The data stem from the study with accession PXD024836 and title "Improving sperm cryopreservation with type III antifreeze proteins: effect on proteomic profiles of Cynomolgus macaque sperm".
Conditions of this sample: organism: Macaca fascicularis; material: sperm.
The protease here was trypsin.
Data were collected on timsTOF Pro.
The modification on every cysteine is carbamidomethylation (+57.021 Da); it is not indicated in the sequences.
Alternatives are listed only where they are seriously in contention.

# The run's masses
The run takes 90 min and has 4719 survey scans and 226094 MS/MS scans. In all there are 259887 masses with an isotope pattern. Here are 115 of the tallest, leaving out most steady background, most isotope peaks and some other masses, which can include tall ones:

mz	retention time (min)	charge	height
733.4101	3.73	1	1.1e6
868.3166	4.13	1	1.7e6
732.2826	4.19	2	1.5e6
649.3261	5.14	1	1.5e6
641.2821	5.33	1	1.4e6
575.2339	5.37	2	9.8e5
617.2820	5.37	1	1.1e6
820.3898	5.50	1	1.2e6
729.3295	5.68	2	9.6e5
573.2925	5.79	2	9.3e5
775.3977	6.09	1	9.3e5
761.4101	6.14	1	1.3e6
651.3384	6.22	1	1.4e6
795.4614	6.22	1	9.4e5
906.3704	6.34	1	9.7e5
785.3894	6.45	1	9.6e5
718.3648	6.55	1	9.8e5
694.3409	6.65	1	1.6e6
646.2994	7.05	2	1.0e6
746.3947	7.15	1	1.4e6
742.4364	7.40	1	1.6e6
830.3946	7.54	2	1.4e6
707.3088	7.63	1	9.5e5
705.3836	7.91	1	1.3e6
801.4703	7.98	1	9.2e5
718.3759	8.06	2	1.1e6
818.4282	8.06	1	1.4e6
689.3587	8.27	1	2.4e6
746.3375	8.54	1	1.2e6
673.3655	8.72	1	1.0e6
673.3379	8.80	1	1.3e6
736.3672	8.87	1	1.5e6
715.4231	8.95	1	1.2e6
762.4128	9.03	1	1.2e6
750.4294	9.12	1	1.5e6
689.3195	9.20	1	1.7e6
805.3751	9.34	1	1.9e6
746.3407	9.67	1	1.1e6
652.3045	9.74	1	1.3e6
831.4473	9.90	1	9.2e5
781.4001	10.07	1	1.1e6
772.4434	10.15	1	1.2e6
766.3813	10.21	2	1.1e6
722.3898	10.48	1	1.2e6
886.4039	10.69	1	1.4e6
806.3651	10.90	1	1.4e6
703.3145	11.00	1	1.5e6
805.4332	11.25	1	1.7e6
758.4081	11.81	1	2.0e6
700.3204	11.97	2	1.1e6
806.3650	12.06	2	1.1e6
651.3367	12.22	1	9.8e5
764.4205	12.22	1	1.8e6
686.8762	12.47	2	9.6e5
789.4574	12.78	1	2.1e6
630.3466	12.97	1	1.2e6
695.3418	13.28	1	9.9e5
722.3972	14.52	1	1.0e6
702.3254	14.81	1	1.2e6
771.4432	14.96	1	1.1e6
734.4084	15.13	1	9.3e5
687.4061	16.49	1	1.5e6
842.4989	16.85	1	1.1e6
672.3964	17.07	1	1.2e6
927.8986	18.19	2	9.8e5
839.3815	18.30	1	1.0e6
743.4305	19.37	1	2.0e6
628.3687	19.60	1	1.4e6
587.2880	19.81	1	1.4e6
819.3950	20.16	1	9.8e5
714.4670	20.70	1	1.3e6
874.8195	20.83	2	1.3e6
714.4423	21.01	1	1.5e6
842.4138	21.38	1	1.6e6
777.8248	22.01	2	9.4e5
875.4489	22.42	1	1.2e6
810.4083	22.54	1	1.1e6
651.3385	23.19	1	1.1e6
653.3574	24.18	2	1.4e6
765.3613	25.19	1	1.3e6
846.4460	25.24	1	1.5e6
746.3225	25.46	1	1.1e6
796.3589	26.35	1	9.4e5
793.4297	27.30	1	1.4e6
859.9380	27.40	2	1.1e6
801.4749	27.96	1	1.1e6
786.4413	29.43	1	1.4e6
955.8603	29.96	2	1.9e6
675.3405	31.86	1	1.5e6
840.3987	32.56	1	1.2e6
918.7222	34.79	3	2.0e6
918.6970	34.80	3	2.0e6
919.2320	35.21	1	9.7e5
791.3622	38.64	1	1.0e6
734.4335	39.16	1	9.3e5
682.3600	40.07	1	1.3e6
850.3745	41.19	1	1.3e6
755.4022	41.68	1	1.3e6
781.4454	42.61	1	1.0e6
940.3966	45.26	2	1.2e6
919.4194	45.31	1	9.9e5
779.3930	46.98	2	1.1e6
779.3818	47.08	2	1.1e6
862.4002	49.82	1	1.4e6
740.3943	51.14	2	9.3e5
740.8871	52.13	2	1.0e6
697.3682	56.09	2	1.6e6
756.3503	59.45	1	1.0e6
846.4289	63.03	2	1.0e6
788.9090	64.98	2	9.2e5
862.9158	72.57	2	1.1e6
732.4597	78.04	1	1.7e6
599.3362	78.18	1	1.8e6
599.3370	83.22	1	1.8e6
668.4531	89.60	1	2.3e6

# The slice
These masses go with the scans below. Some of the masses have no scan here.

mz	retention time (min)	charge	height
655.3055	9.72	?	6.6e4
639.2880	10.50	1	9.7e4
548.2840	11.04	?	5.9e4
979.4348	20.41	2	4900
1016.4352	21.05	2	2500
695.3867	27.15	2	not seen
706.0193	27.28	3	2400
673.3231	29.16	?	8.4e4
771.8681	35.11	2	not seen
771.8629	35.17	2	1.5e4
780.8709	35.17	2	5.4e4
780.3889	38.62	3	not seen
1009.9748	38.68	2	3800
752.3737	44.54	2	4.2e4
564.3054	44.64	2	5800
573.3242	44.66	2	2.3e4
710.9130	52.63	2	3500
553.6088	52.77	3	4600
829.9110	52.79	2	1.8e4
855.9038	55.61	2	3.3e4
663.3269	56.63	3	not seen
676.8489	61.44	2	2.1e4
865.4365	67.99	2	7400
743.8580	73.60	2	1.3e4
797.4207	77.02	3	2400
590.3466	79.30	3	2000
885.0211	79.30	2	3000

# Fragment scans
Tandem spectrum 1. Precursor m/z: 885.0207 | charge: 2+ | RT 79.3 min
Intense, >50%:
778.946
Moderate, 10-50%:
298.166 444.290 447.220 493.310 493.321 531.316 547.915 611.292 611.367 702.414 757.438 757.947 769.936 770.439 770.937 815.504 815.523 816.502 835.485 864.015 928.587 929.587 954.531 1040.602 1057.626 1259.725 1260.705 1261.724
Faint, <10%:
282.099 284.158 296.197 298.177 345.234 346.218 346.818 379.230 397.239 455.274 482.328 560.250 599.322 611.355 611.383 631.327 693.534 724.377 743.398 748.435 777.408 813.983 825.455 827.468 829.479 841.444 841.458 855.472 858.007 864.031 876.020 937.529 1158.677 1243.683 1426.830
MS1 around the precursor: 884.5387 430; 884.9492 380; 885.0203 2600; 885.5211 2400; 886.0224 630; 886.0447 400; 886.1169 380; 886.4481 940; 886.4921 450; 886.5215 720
Assigned peaks: 379.230 -> b4-H2O | 397.239 -> b4 | 444.290 -> y4 | 531.316 -> y5 | 611.355 -> b11-NH3++ | 611.383 -> b6 | 702.414 -> y6 | 769.936 -> y14-H2O++ | 770.439 -> y14-NH3++ | 770.937 -> y14-NH3++ isotope | 778.946 -> y14++ | 815.504 -> y7 | 835.485 -> y15++ | 841.458 -> b8 | 876.020 -> prec-H2O++ | 928.587 -> y8 | 954.531 -> b9 | 1040.602 -> y9-NH3 | 1057.626 -> y9 | 1158.677 -> y10 | 1259.725 -> y11
Proposed sequence: VLPSITTEILK(+43.01)SVVAR [90%]

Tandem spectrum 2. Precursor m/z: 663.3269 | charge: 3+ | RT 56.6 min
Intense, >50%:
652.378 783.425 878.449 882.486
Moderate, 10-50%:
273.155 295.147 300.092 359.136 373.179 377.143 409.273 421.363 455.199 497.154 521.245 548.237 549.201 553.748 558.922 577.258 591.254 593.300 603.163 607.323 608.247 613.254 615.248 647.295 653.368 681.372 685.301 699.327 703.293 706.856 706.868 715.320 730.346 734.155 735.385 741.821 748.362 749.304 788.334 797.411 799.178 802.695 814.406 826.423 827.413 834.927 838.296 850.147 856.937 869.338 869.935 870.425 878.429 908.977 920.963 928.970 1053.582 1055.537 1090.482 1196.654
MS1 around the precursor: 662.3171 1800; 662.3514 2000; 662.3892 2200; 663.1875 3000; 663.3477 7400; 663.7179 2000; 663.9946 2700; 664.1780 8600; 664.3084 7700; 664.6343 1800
Assigned peaks: 295.147 -> y2-NH3 | 359.136 -> b4-H2O | 377.143 -> b4 | 553.748 -> b10++ | 577.258 -> b6 | 652.378 -> y5 | 748.362 -> y12-NH3++ | 749.304 -> b8 | 783.425 -> y6 | 797.411 -> y13-H2O++ | 826.423 -> y14-NH3++ | 834.927 -> y14++ | 869.935 -> y15-NH3++ | 878.449 -> y15++ | 882.486 -> y7 | 928.970 -> y16++ | 1053.582 -> y8
Proposed sequence: MTSGVTGDWK(+43.01)VMNILHR [80%]

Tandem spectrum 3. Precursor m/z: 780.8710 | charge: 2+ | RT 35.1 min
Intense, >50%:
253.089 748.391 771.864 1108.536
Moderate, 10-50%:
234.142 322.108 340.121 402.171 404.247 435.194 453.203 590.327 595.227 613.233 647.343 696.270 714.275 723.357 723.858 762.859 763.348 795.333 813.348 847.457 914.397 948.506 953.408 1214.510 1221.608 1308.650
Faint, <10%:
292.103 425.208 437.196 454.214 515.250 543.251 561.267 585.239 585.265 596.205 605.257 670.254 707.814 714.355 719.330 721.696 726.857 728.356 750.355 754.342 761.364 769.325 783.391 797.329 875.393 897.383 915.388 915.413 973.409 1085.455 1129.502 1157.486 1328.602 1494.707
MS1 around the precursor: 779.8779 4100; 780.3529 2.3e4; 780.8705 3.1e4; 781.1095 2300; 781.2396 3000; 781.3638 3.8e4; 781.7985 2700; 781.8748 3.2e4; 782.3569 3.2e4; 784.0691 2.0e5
Assigned peaks: 234.142 -> y2 | 253.089 -> b2 | 322.108 -> b3-H2O | 340.121 -> b3 | 402.171 -> TGWG internal | 404.247 -> y4 | 425.208 -> a4 | 435.194 -> b4-H2O | 453.203 -> b4 | 585.239 -> a5 | 590.327 -> y5 | 595.227 -> b5-H2O | 613.233 -> b5 | 647.343 -> y6 | 696.270 -> b6-H2O | 707.814 -> b13++ | 714.275 -> b6 | 714.355 -> y13-H2O++ | 723.357 -> y13++ | 723.858 -> y13++ isotope | 748.391 -> y7 | 771.864 -> prec-H2O++ | 795.333 -> b7-H2O | 813.348 -> b7 | 847.457 -> y8 | 914.397 -> b8 | 948.506 -> y9 | 953.408 -> b9-H2O | 1108.536 -> y10 | 1129.502 -> a10 | 1157.486 -> b10 | 1214.510 -> b11 | 1221.608 -> y11 | 1308.650 -> y12
Proposed sequence: DHSLCTVTGWGLSK [99%]

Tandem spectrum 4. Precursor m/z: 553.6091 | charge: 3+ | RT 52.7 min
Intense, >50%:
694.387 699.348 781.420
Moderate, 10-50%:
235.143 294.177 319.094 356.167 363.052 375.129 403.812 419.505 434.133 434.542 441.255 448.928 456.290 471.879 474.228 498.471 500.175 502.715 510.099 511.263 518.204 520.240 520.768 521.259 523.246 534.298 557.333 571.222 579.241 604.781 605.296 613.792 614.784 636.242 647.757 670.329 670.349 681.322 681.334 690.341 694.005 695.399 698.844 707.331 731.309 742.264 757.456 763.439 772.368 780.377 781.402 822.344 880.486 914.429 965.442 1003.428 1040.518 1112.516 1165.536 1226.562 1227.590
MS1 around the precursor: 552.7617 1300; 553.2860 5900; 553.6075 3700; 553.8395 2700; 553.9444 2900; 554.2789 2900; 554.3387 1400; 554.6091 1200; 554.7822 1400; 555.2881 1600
Assigned peaks: 235.143 -> a2 | 375.129 -> DCV internal | 456.290 -> y4 | 520.768 -> y9++ | 557.333 -> y5 | 604.781 -> y11-H2O++ | 613.792 -> y11++ | 670.329 -> y12++ | 690.341 -> y13-NH3++ | 694.387 -> y6 | 698.844 -> y13++ | 699.348 -> y13++ isotope | 780.377 -> y14++ | 781.420 -> y7 | 880.486 -> y8 | 965.442 -> b9 | 1040.518 -> y9 | 1226.562 -> y11
Proposed sequence: VYGIADCVSHTPALR [99%]

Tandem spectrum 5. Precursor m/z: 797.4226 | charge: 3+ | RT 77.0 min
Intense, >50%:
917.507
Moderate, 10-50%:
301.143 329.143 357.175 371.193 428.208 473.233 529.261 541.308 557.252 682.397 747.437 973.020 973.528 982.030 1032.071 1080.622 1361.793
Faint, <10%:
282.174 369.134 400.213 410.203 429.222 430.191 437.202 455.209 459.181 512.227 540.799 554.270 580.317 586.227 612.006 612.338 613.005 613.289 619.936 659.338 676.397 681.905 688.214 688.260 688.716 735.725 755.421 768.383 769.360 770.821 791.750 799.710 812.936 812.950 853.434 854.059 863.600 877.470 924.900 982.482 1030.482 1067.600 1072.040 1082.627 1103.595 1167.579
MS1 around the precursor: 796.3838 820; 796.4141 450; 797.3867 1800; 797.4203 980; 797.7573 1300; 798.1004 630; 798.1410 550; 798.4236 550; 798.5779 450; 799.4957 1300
Assigned peaks: 329.143 -> b4 | 357.175 -> DAAV internal | 400.213 -> a5 | 410.203 -> b5-H2O | 428.208 -> b5 | 455.209 -> EPID internal | 473.233 -> PIDF internal | 529.261 -> a6 | 557.252 -> b6 | 676.397 -> y6 | 747.437 -> y7 | 791.750 -> prec-NH3+++ | 917.507 -> y17++ | 973.020 -> y18-H2O++ | 973.528 -> y18-NH3++ | 982.030 -> y18++ | 1080.622 -> y10 | 1361.793 -> y13
Proposed sequence: ADAAVEPIDFPIAPVHAVSMVLK [90%]

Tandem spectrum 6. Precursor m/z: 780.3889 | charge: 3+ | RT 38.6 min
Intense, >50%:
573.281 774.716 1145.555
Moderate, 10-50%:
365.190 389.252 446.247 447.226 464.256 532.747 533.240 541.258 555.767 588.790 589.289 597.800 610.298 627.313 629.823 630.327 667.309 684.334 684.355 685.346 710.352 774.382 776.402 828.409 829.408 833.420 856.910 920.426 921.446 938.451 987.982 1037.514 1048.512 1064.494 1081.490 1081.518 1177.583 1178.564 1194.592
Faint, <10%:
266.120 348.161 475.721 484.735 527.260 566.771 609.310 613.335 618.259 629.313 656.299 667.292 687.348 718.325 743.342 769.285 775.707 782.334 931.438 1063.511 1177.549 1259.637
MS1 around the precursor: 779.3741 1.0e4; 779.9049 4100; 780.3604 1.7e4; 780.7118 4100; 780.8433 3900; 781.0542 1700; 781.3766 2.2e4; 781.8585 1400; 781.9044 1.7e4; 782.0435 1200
Assigned peaks: 266.120 -> b2 | 348.161 -> b3-NH3 | 365.190 -> b3 | 389.252 -> y3 | 446.247 -> b4-H2O | 447.226 -> b4-NH3 | 464.256 -> b4 | 475.721 -> b8-NH3++ | 532.747 -> b9-NH3++ | 541.258 -> b9++ | 573.281 -> y10++ | 588.790 -> b10-H2O++ | 589.289 -> b10-NH3++ | 597.800 -> b10++ | 609.310 -> b5-H2O | 610.298 -> b5-NH3 | 613.335 -> y5 | 627.313 -> b5 | 629.823 -> y11++ | 630.327 -> y11++ isotope | 667.309 -> b6-NH3 | 684.334 -> b6 | 710.352 -> b12++ | 774.382 -> prec-H2O+++ | 774.716 -> prec-NH3+++ | 776.402 -> y6 | 828.409 -> y14++ | 833.420 -> y7 | 856.910 -> y15++ | 938.451 -> y16++ | 987.982 -> y17++ | 1037.514 -> y18++ | 1048.512 -> y9 | 1063.511 -> b9-H2O | 1064.494 -> b9-NH3 | 1081.518 -> b9 | 1145.555 -> y10 | 1177.583 -> b10-NH3 | 1194.592 -> b10
Proposed sequence: QHVVYGPWNLPQSGYSHLTR [99%]

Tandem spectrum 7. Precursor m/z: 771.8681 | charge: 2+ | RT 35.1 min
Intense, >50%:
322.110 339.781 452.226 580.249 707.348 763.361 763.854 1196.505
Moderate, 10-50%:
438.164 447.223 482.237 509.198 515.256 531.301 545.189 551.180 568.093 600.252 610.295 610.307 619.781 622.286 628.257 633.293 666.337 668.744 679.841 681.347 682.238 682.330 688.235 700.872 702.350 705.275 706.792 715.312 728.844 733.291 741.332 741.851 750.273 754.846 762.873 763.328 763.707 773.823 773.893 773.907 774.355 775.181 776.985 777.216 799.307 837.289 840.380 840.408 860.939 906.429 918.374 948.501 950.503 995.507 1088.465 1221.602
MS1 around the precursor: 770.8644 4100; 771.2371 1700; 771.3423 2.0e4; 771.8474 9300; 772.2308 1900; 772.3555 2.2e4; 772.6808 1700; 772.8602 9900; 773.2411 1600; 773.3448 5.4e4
Assigned peaks: none
Proposed sequence: not identified

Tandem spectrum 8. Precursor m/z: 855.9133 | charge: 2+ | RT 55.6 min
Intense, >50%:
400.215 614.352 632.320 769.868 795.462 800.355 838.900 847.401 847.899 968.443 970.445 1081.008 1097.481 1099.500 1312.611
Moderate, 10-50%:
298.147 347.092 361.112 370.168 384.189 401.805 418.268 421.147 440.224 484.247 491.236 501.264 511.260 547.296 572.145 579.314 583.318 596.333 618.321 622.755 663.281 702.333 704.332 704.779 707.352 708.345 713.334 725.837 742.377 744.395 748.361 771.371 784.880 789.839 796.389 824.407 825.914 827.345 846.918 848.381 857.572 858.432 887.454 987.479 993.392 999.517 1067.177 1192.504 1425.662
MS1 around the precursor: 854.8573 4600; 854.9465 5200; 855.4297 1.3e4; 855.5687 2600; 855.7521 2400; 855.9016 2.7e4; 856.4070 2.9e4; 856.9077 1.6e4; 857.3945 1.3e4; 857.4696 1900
Assigned peaks: 400.215 -> b4 | 418.268 -> y4 | 484.247 -> b5-NH3 | 501.264 -> b5 | 547.296 -> y5 | 596.333 -> b6-H2O | 614.352 -> b6 | 704.332 -> y12-H2O++ | 707.352 -> y6 | 713.334 -> y12++ | 769.868 -> y13++ | 796.389 -> y14-H2O++ | 846.918 -> prec-H2O++ | 847.401 -> prec-NH3++ | 847.899 -> prec-NH3++ isotope | 968.443 -> y8 | 987.479 -> b9-NH3 | 1097.481 -> y9 | 1425.662 -> y12
Proposed sequence: TAINTLENFCEAISK [99%]

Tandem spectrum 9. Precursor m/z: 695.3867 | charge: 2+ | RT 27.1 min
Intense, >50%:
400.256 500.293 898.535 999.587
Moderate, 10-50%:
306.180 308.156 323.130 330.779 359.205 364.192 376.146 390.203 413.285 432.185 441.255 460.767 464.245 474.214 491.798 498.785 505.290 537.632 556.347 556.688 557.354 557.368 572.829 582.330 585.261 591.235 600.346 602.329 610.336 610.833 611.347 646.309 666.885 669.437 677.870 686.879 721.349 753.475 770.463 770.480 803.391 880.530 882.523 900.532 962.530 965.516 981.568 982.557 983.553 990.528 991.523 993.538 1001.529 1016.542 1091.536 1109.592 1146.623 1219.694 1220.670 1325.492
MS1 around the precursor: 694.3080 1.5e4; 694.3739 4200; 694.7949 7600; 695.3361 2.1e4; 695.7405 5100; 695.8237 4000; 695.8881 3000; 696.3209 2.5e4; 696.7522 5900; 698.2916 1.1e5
Assigned peaks: 400.256 -> y4 | 441.255 -> y8-NH3++ | 500.293 -> y9++ | 556.347 -> y5 | 572.829 -> y10-H2O++ | 610.336 -> y11++ | 610.833 -> y11++ isotope | 666.885 -> y12++ | 669.437 -> y6 | 686.879 -> prec-NH3++ | 721.349 -> b7 | 753.475 -> y7-NH3 | 770.480 -> y7 | 880.530 -> y8-H2O | 898.535 -> y8 | 962.530 -> a9 | 981.568 -> y9-H2O | 982.557 -> y9-NH3 | 990.528 -> b9 | 999.587 -> y9 | 1219.694 -> y11
Proposed sequence: GLGYTQTLRPGVK [99%]

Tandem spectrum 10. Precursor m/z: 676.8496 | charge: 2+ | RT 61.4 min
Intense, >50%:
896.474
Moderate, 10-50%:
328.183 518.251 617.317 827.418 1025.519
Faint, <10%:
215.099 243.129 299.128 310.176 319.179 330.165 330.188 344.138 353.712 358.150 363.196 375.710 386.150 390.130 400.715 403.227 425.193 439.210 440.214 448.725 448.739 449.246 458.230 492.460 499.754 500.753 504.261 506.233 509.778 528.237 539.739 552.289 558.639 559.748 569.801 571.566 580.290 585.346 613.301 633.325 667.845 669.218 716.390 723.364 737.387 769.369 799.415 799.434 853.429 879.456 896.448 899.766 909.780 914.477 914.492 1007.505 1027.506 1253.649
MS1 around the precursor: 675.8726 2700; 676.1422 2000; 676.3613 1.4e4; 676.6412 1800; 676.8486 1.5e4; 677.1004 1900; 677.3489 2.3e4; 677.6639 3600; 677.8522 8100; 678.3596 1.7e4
Assigned peaks: none
Proposed sequence: none found

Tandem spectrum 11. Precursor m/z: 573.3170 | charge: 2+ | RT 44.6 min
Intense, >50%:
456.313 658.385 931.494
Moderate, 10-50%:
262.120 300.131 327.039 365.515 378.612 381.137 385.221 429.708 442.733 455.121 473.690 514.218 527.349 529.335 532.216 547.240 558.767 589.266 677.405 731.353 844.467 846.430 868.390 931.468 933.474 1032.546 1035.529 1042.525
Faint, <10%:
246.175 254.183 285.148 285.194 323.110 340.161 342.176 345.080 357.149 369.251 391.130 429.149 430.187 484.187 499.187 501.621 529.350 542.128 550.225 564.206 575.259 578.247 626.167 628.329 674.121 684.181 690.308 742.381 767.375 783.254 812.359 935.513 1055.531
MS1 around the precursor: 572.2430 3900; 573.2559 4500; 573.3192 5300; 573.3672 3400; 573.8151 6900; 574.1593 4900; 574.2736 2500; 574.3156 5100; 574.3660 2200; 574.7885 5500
Assigned peaks: 246.175 -> y2 | 456.313 -> y4 | 527.349 -> y5 | 658.385 -> y6 | 844.467 -> y7 | 931.494 -> y8 | 1032.546 -> y9
Proposed sequence: ITSWMAPIVK [99%]

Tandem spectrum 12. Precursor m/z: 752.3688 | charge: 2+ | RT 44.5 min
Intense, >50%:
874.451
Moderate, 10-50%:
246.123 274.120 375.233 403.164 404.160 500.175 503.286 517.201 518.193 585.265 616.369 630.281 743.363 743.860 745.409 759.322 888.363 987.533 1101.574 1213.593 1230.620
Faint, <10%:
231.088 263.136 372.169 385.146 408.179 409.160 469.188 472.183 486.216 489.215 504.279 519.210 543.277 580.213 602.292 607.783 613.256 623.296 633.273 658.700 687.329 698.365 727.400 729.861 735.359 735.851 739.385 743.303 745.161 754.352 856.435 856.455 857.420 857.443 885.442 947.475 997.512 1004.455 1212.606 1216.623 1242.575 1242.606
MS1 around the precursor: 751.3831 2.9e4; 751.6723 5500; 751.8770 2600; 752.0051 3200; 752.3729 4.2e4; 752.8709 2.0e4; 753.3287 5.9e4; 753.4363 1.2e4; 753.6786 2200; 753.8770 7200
Assigned peaks: 246.123 -> a2 | 274.120 -> b2 | 372.169 -> LEE internal | 375.233 -> y3 | 385.146 -> b3-H2O | 403.164 -> b3 | 486.216 -> ENLE internal | 500.175 -> b4-NH3 | 503.286 -> y4 | 517.201 -> b4 | 602.292 -> a5 | 613.256 -> b5-NH3 | 616.369 -> y5 | 630.281 -> b5 | 727.400 -> y6-H2O | 743.363 -> prec-H2O++ | 743.860 -> prec-NH3++ | 745.409 -> y6 | 759.322 -> b6 | 856.435 -> y7-H2O | 857.420 -> y7-NH3 | 857.443 -> y7-H2O isotope | 874.451 -> y7 | 888.363 -> b7 | 987.533 -> y8 | 1101.574 -> y9 | 1212.606 -> y10-H2O | 1213.593 -> y10-NH3 | 1230.620 -> y10
Proposed sequence: CIENLEELQSLR [99%]

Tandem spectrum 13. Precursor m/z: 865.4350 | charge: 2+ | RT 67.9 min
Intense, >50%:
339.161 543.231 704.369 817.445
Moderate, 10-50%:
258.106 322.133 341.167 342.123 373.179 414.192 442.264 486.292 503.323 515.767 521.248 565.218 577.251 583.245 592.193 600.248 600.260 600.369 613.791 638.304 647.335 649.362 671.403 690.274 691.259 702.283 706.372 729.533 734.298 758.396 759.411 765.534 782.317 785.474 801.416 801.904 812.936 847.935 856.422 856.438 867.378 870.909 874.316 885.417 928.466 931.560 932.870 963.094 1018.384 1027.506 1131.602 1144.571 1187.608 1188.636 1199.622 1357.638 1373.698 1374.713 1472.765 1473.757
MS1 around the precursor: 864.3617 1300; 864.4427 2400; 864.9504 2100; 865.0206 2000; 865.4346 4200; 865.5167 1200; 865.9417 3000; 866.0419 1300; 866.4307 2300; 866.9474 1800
Assigned peaks: 258.106 -> b2 | 339.161 -> b3-H2O | 414.192 -> b4 | 543.231 -> b5 | 600.260 -> b6 | 704.369 -> y6 | 782.317 -> b8-H2O | 817.445 -> y7 | 856.438 -> prec-H2O++ | 1373.698 -> y13 | 1374.713 -> y13 isotope | 1472.765 -> y14 | 1473.757 -> y14 isotope
Proposed sequence: EQVGEGEALLGMDLLR [90%]

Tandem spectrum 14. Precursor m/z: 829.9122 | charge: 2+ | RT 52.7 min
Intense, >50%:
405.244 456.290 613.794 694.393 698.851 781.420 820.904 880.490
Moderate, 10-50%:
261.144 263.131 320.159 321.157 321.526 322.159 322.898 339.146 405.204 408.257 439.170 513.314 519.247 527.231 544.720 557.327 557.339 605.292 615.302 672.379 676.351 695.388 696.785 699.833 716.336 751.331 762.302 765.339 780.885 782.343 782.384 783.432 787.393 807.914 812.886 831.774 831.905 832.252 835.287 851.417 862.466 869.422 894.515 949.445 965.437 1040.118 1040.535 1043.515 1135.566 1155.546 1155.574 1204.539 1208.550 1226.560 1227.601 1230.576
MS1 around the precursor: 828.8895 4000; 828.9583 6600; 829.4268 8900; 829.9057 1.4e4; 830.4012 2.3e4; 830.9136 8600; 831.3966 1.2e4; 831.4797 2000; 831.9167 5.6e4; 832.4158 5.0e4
The same neutral mass as scan 4, at another charge and at about the same time. The peaks in common include scan 4's y4, y5, y6, y7, y8, y9, y11++ and y13++.
Assigned peaks: 320.159 -> b3 | 456.290 -> y4 | 557.339 -> y5 | 605.292 -> y11-NH3++ | 613.794 -> y11++ | 694.393 -> y6 | 698.851 -> y13++ | 781.420 -> y7 | 820.904 -> prec-H2O++ | 880.490 -> y8 | 965.437 -> b9 | 1040.535 -> y9 | 1155.546 -> y10
Proposed sequence: VYGIADCVSHTPALR [99%]

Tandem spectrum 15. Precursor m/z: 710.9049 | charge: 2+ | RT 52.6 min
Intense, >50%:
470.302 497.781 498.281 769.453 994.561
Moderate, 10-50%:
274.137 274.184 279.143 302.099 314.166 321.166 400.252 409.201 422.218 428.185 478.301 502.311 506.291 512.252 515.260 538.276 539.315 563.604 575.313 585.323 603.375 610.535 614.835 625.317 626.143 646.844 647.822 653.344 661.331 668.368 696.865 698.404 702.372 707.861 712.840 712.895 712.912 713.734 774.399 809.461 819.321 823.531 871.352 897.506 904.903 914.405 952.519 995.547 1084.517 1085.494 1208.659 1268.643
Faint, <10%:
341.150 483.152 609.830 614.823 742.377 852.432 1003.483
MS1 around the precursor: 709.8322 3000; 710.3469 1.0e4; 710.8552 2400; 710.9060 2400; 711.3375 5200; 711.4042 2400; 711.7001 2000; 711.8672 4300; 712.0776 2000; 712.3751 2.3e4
Assigned peaks: 274.184 -> y2 | 314.166 -> VVD internal | 470.302 -> y4 | 497.781 -> y9++ | 498.281 -> y9++ isotope | 506.291 -> b5-H2O | 585.323 -> y5 | 698.404 -> y6 | 769.453 -> y7 | 897.506 -> y8 | 994.561 -> y9 | 1208.659 -> y11
Proposed sequence: LVVDPQALDPVVR [99%]

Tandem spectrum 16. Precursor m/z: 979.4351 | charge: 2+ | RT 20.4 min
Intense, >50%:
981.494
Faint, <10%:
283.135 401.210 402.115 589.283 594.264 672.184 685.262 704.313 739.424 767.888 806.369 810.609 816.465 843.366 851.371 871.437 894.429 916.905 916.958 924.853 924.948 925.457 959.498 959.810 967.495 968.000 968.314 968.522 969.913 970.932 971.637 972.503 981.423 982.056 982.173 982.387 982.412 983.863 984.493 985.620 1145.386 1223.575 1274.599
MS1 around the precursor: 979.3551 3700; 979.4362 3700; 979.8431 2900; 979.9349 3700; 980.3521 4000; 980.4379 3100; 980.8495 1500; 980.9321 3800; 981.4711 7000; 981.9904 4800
Assigned peaks: 401.210 -> y3 | 589.283 -> y5 | 704.313 -> y6 | 970.932 -> prec-NH3++ | 1274.599 -> y11
Proposed sequence: LGSHCEQLDITDSTEPR [90%]

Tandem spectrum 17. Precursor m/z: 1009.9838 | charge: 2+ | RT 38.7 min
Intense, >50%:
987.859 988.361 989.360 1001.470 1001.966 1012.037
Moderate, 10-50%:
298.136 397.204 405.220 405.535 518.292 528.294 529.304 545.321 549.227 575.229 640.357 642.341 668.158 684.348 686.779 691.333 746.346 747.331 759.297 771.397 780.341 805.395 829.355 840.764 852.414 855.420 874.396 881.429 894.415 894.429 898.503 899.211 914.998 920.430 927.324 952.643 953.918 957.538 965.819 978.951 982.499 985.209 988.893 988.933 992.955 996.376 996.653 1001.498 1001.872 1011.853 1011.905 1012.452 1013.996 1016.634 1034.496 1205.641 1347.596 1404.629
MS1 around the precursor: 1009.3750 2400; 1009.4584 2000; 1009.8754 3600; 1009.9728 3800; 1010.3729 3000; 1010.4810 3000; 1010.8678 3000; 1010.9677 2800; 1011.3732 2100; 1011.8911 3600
Assigned peaks: 298.136 -> b3-H2O | 397.204 -> b4-H2O | 528.294 -> b5 | 746.346 -> y13++ | 852.414 -> y15++ | 894.429 -> y16-NH3++ | 1001.470 -> prec-NH3++ | 1001.966 -> prec-NH3++ isotope
Proposed sequence: DVTVLQNTDGKNTDAWAK(+43.01) [30%]

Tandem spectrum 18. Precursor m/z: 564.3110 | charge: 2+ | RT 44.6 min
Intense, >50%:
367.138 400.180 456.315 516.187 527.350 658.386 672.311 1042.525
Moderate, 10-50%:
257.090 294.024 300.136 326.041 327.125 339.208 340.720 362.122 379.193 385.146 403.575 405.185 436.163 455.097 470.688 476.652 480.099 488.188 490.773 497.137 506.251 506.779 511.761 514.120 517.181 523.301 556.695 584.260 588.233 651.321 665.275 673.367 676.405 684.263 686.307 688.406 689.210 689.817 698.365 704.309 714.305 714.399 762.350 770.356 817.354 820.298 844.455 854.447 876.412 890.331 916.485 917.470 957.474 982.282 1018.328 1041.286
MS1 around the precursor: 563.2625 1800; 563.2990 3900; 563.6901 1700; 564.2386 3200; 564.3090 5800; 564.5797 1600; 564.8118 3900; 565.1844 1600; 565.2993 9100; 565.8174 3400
Assigned peaks: 456.315 -> y4 | 527.350 -> y5 | 658.386 -> y6 | 672.311 -> b6
Proposed sequence: IT(-18.01)SWMAPIVK [20%]; alternatively ITS(-18.01)WMAPIVK [10%]

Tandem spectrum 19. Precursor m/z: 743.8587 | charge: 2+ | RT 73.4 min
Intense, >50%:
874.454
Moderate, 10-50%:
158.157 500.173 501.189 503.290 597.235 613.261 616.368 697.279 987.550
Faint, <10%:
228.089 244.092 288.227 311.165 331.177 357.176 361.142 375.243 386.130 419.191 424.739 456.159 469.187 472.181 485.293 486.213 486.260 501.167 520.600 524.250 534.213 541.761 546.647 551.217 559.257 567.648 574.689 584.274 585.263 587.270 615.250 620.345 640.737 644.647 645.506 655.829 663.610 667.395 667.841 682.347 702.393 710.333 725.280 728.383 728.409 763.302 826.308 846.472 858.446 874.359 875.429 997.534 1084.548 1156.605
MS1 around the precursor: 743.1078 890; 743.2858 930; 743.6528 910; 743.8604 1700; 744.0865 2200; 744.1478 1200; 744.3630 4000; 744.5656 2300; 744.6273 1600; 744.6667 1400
Assigned peaks: 469.187 -> EN(-17.03)LE internal | 472.181 -> a4 | 486.260 -> y4-NH3 | 500.173 -> b4 | 503.290 -> y4 | 585.263 -> a5 | 613.261 -> b5 | 616.368 -> y5 | 725.280 -> b6-NH3 | 728.383 -> y6-NH3 | 874.454 -> y7 | 987.550 -> y8 | 1084.548 -> y9
Proposed sequence: CIEN(-17.03)LEELQSLR [35%]

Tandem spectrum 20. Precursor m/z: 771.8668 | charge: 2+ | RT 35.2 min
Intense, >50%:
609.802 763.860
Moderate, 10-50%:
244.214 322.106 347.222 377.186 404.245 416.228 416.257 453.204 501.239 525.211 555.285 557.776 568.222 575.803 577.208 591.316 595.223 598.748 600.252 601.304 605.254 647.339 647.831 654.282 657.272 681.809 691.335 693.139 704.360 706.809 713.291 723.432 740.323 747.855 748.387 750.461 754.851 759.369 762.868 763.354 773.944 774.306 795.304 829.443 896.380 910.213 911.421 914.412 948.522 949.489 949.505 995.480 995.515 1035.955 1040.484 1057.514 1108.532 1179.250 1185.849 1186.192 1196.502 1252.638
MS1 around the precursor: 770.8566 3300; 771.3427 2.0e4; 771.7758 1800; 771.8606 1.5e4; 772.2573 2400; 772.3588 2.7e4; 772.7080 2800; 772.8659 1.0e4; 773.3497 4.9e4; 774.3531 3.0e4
Assigned peaks: 322.106 -> b3 | 347.222 -> y3 | 404.245 -> y4 | 577.208 -> b5-H2O | 595.223 -> b5 | 598.748 -> b11++ | 647.339 -> y6 | 748.387 -> y7 | 762.868 -> prec-H2O++ | 763.354 -> prec-NH3++ | 829.443 -> y8-H2O | 896.380 -> b8 | 948.522 -> y9 | 1108.532 -> y10 | 1196.502 -> b11
Proposed sequence: DHS(-18.01)LCTVTGWGLSK [20%]; alternatively D(-18.01)HSLCTVTGWGLSK [20%]

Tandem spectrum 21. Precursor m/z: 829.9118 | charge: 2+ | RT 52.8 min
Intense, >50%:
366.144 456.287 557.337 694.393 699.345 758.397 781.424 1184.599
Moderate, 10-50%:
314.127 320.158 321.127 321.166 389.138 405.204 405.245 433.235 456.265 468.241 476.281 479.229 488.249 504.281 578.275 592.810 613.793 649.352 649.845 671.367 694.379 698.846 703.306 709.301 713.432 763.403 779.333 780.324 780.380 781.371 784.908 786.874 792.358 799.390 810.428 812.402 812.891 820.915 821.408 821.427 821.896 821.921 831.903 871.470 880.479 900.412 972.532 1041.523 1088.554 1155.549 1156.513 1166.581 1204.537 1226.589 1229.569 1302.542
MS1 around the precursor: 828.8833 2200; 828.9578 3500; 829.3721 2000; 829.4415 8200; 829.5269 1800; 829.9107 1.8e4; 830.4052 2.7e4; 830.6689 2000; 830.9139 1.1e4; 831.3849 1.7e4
Same precursor as scan 14 and at about the same time. Recurring here: that scan's y4, y5, y6, y7, y8, y10, y11++ and y13++.
Assigned peaks: 320.158 -> b3 | 405.245 -> a4 | 433.235 -> b4 | 456.287 -> y4 | 476.281 -> a5 | 504.281 -> b5 | 557.337 -> y5 | 578.275 -> y10++ | 613.793 -> y11++ | 694.393 -> y6 | 698.846 -> y13++ | 699.345 -> y13++ isotope | 763.403 -> y7-H2O | 779.333 -> b7 | 780.380 -> y14++ | 781.424 -> y7 | 820.915 -> prec-H2O++ | 821.408 -> prec-NH3++ | 880.479 -> y8 | 1155.549 -> y10 | 1226.589 -> y11
Proposed sequence: VYGIADCVSHTPALR [99%]

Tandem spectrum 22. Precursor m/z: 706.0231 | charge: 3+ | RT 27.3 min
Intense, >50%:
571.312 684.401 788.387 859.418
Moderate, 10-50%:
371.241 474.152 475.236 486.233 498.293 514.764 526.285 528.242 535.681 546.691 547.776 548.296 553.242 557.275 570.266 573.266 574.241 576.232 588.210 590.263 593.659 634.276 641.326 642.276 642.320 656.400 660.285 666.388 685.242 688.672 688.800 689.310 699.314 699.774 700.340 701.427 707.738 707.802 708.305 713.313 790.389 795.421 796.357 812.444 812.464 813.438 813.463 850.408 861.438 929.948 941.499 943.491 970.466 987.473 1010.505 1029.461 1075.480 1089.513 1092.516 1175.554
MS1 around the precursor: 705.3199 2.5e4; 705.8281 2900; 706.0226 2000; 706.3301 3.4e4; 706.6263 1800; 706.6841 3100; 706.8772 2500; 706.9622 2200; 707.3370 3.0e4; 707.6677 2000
Assigned peaks: 514.764 -> b9++ | 526.285 -> y4 | 571.312 -> b5 | 641.326 -> y5 | 656.400 -> a6 | 666.388 -> b6-H2O | 684.401 -> b6 | 700.340 -> prec-NH3+++ | 708.305 -> y12-NH3++ | 788.387 -> y6 | 795.421 -> b7-NH3 | 812.464 -> b7 | 859.418 -> y7 | 941.499 -> b8 | 970.466 -> y8-NH3 | 987.473 -> y8 | 1010.505 -> b9-H2O | 1175.554 -> y10
Proposed sequence: KLQNSIQESTQAFDEHLK [99%]

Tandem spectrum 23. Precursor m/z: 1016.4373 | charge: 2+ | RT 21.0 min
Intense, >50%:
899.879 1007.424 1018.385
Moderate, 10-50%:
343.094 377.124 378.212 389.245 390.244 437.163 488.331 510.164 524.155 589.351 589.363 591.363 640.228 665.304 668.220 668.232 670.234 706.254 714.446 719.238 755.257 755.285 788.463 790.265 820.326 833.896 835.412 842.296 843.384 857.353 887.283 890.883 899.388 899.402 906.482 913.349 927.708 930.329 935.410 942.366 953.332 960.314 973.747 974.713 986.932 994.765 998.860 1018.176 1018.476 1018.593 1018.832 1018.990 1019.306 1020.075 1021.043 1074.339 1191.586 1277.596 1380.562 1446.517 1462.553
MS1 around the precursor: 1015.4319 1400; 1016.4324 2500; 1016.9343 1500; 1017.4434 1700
Assigned peaks: 377.124 -> b3-H2O | 389.245 -> y3 | 510.164 -> b4 | 589.363 -> y5 | 668.232 -> b6 | 755.257 -> b7 | 788.463 -> y7 | 842.296 -> b8 | 890.883 -> y17-NH3++ | 899.402 -> y17++ | 953.332 -> b9-H2O
Proposed sequence: YACN(+0.98)GTSSEGTDQATVTLR [60%]

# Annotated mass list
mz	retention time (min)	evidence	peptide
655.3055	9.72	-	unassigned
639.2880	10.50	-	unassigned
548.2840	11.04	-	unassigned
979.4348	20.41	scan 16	LGSHCEQLDITDSTEPR
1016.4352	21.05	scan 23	YACN(+0.98)GTSSEGTDQATVTLR (uncertain)
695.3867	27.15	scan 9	GLGYTQTLRPGVK
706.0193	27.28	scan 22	KLQNSIQESTQAFDEHLK
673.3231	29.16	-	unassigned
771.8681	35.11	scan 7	unassigned
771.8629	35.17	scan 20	DHS(-18.01)LCTVTGWGLSK (only a guess)
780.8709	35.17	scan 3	DHSLCTVTGWGLSK
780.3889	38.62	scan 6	QHVVYGPWNLPQSGYSHLTR
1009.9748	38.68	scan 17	DVTVLQNTDGKNTDAWAK(+43.01) (only a guess)
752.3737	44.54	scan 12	CIENLEELQSLR
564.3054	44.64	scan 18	IT(-18.01)SWMAPIVK (only a guess)
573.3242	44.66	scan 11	ITSWMAPIVK
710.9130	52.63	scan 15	LVVDPQALDPVVR
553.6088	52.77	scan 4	VYGIADCVSHTPALR
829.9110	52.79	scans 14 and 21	VYGIADCVSHTPALR
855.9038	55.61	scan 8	TAINTLENFCEAISK
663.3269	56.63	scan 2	MTSGVTGDWK(+43.01)VMNILHR (uncertain)
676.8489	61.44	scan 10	unassigned
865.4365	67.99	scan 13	EQVGEGEALLGMDLLR
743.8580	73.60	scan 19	CIEN(-17.03)LEELQSLR (only a guess)
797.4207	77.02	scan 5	ADAAVEPIDFPIAPVHAVSMVLK
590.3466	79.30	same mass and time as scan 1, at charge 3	VLPSITTEILK(+43.01)SVVAR
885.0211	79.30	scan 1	VLPSITTEILK(+43.01)SVVAR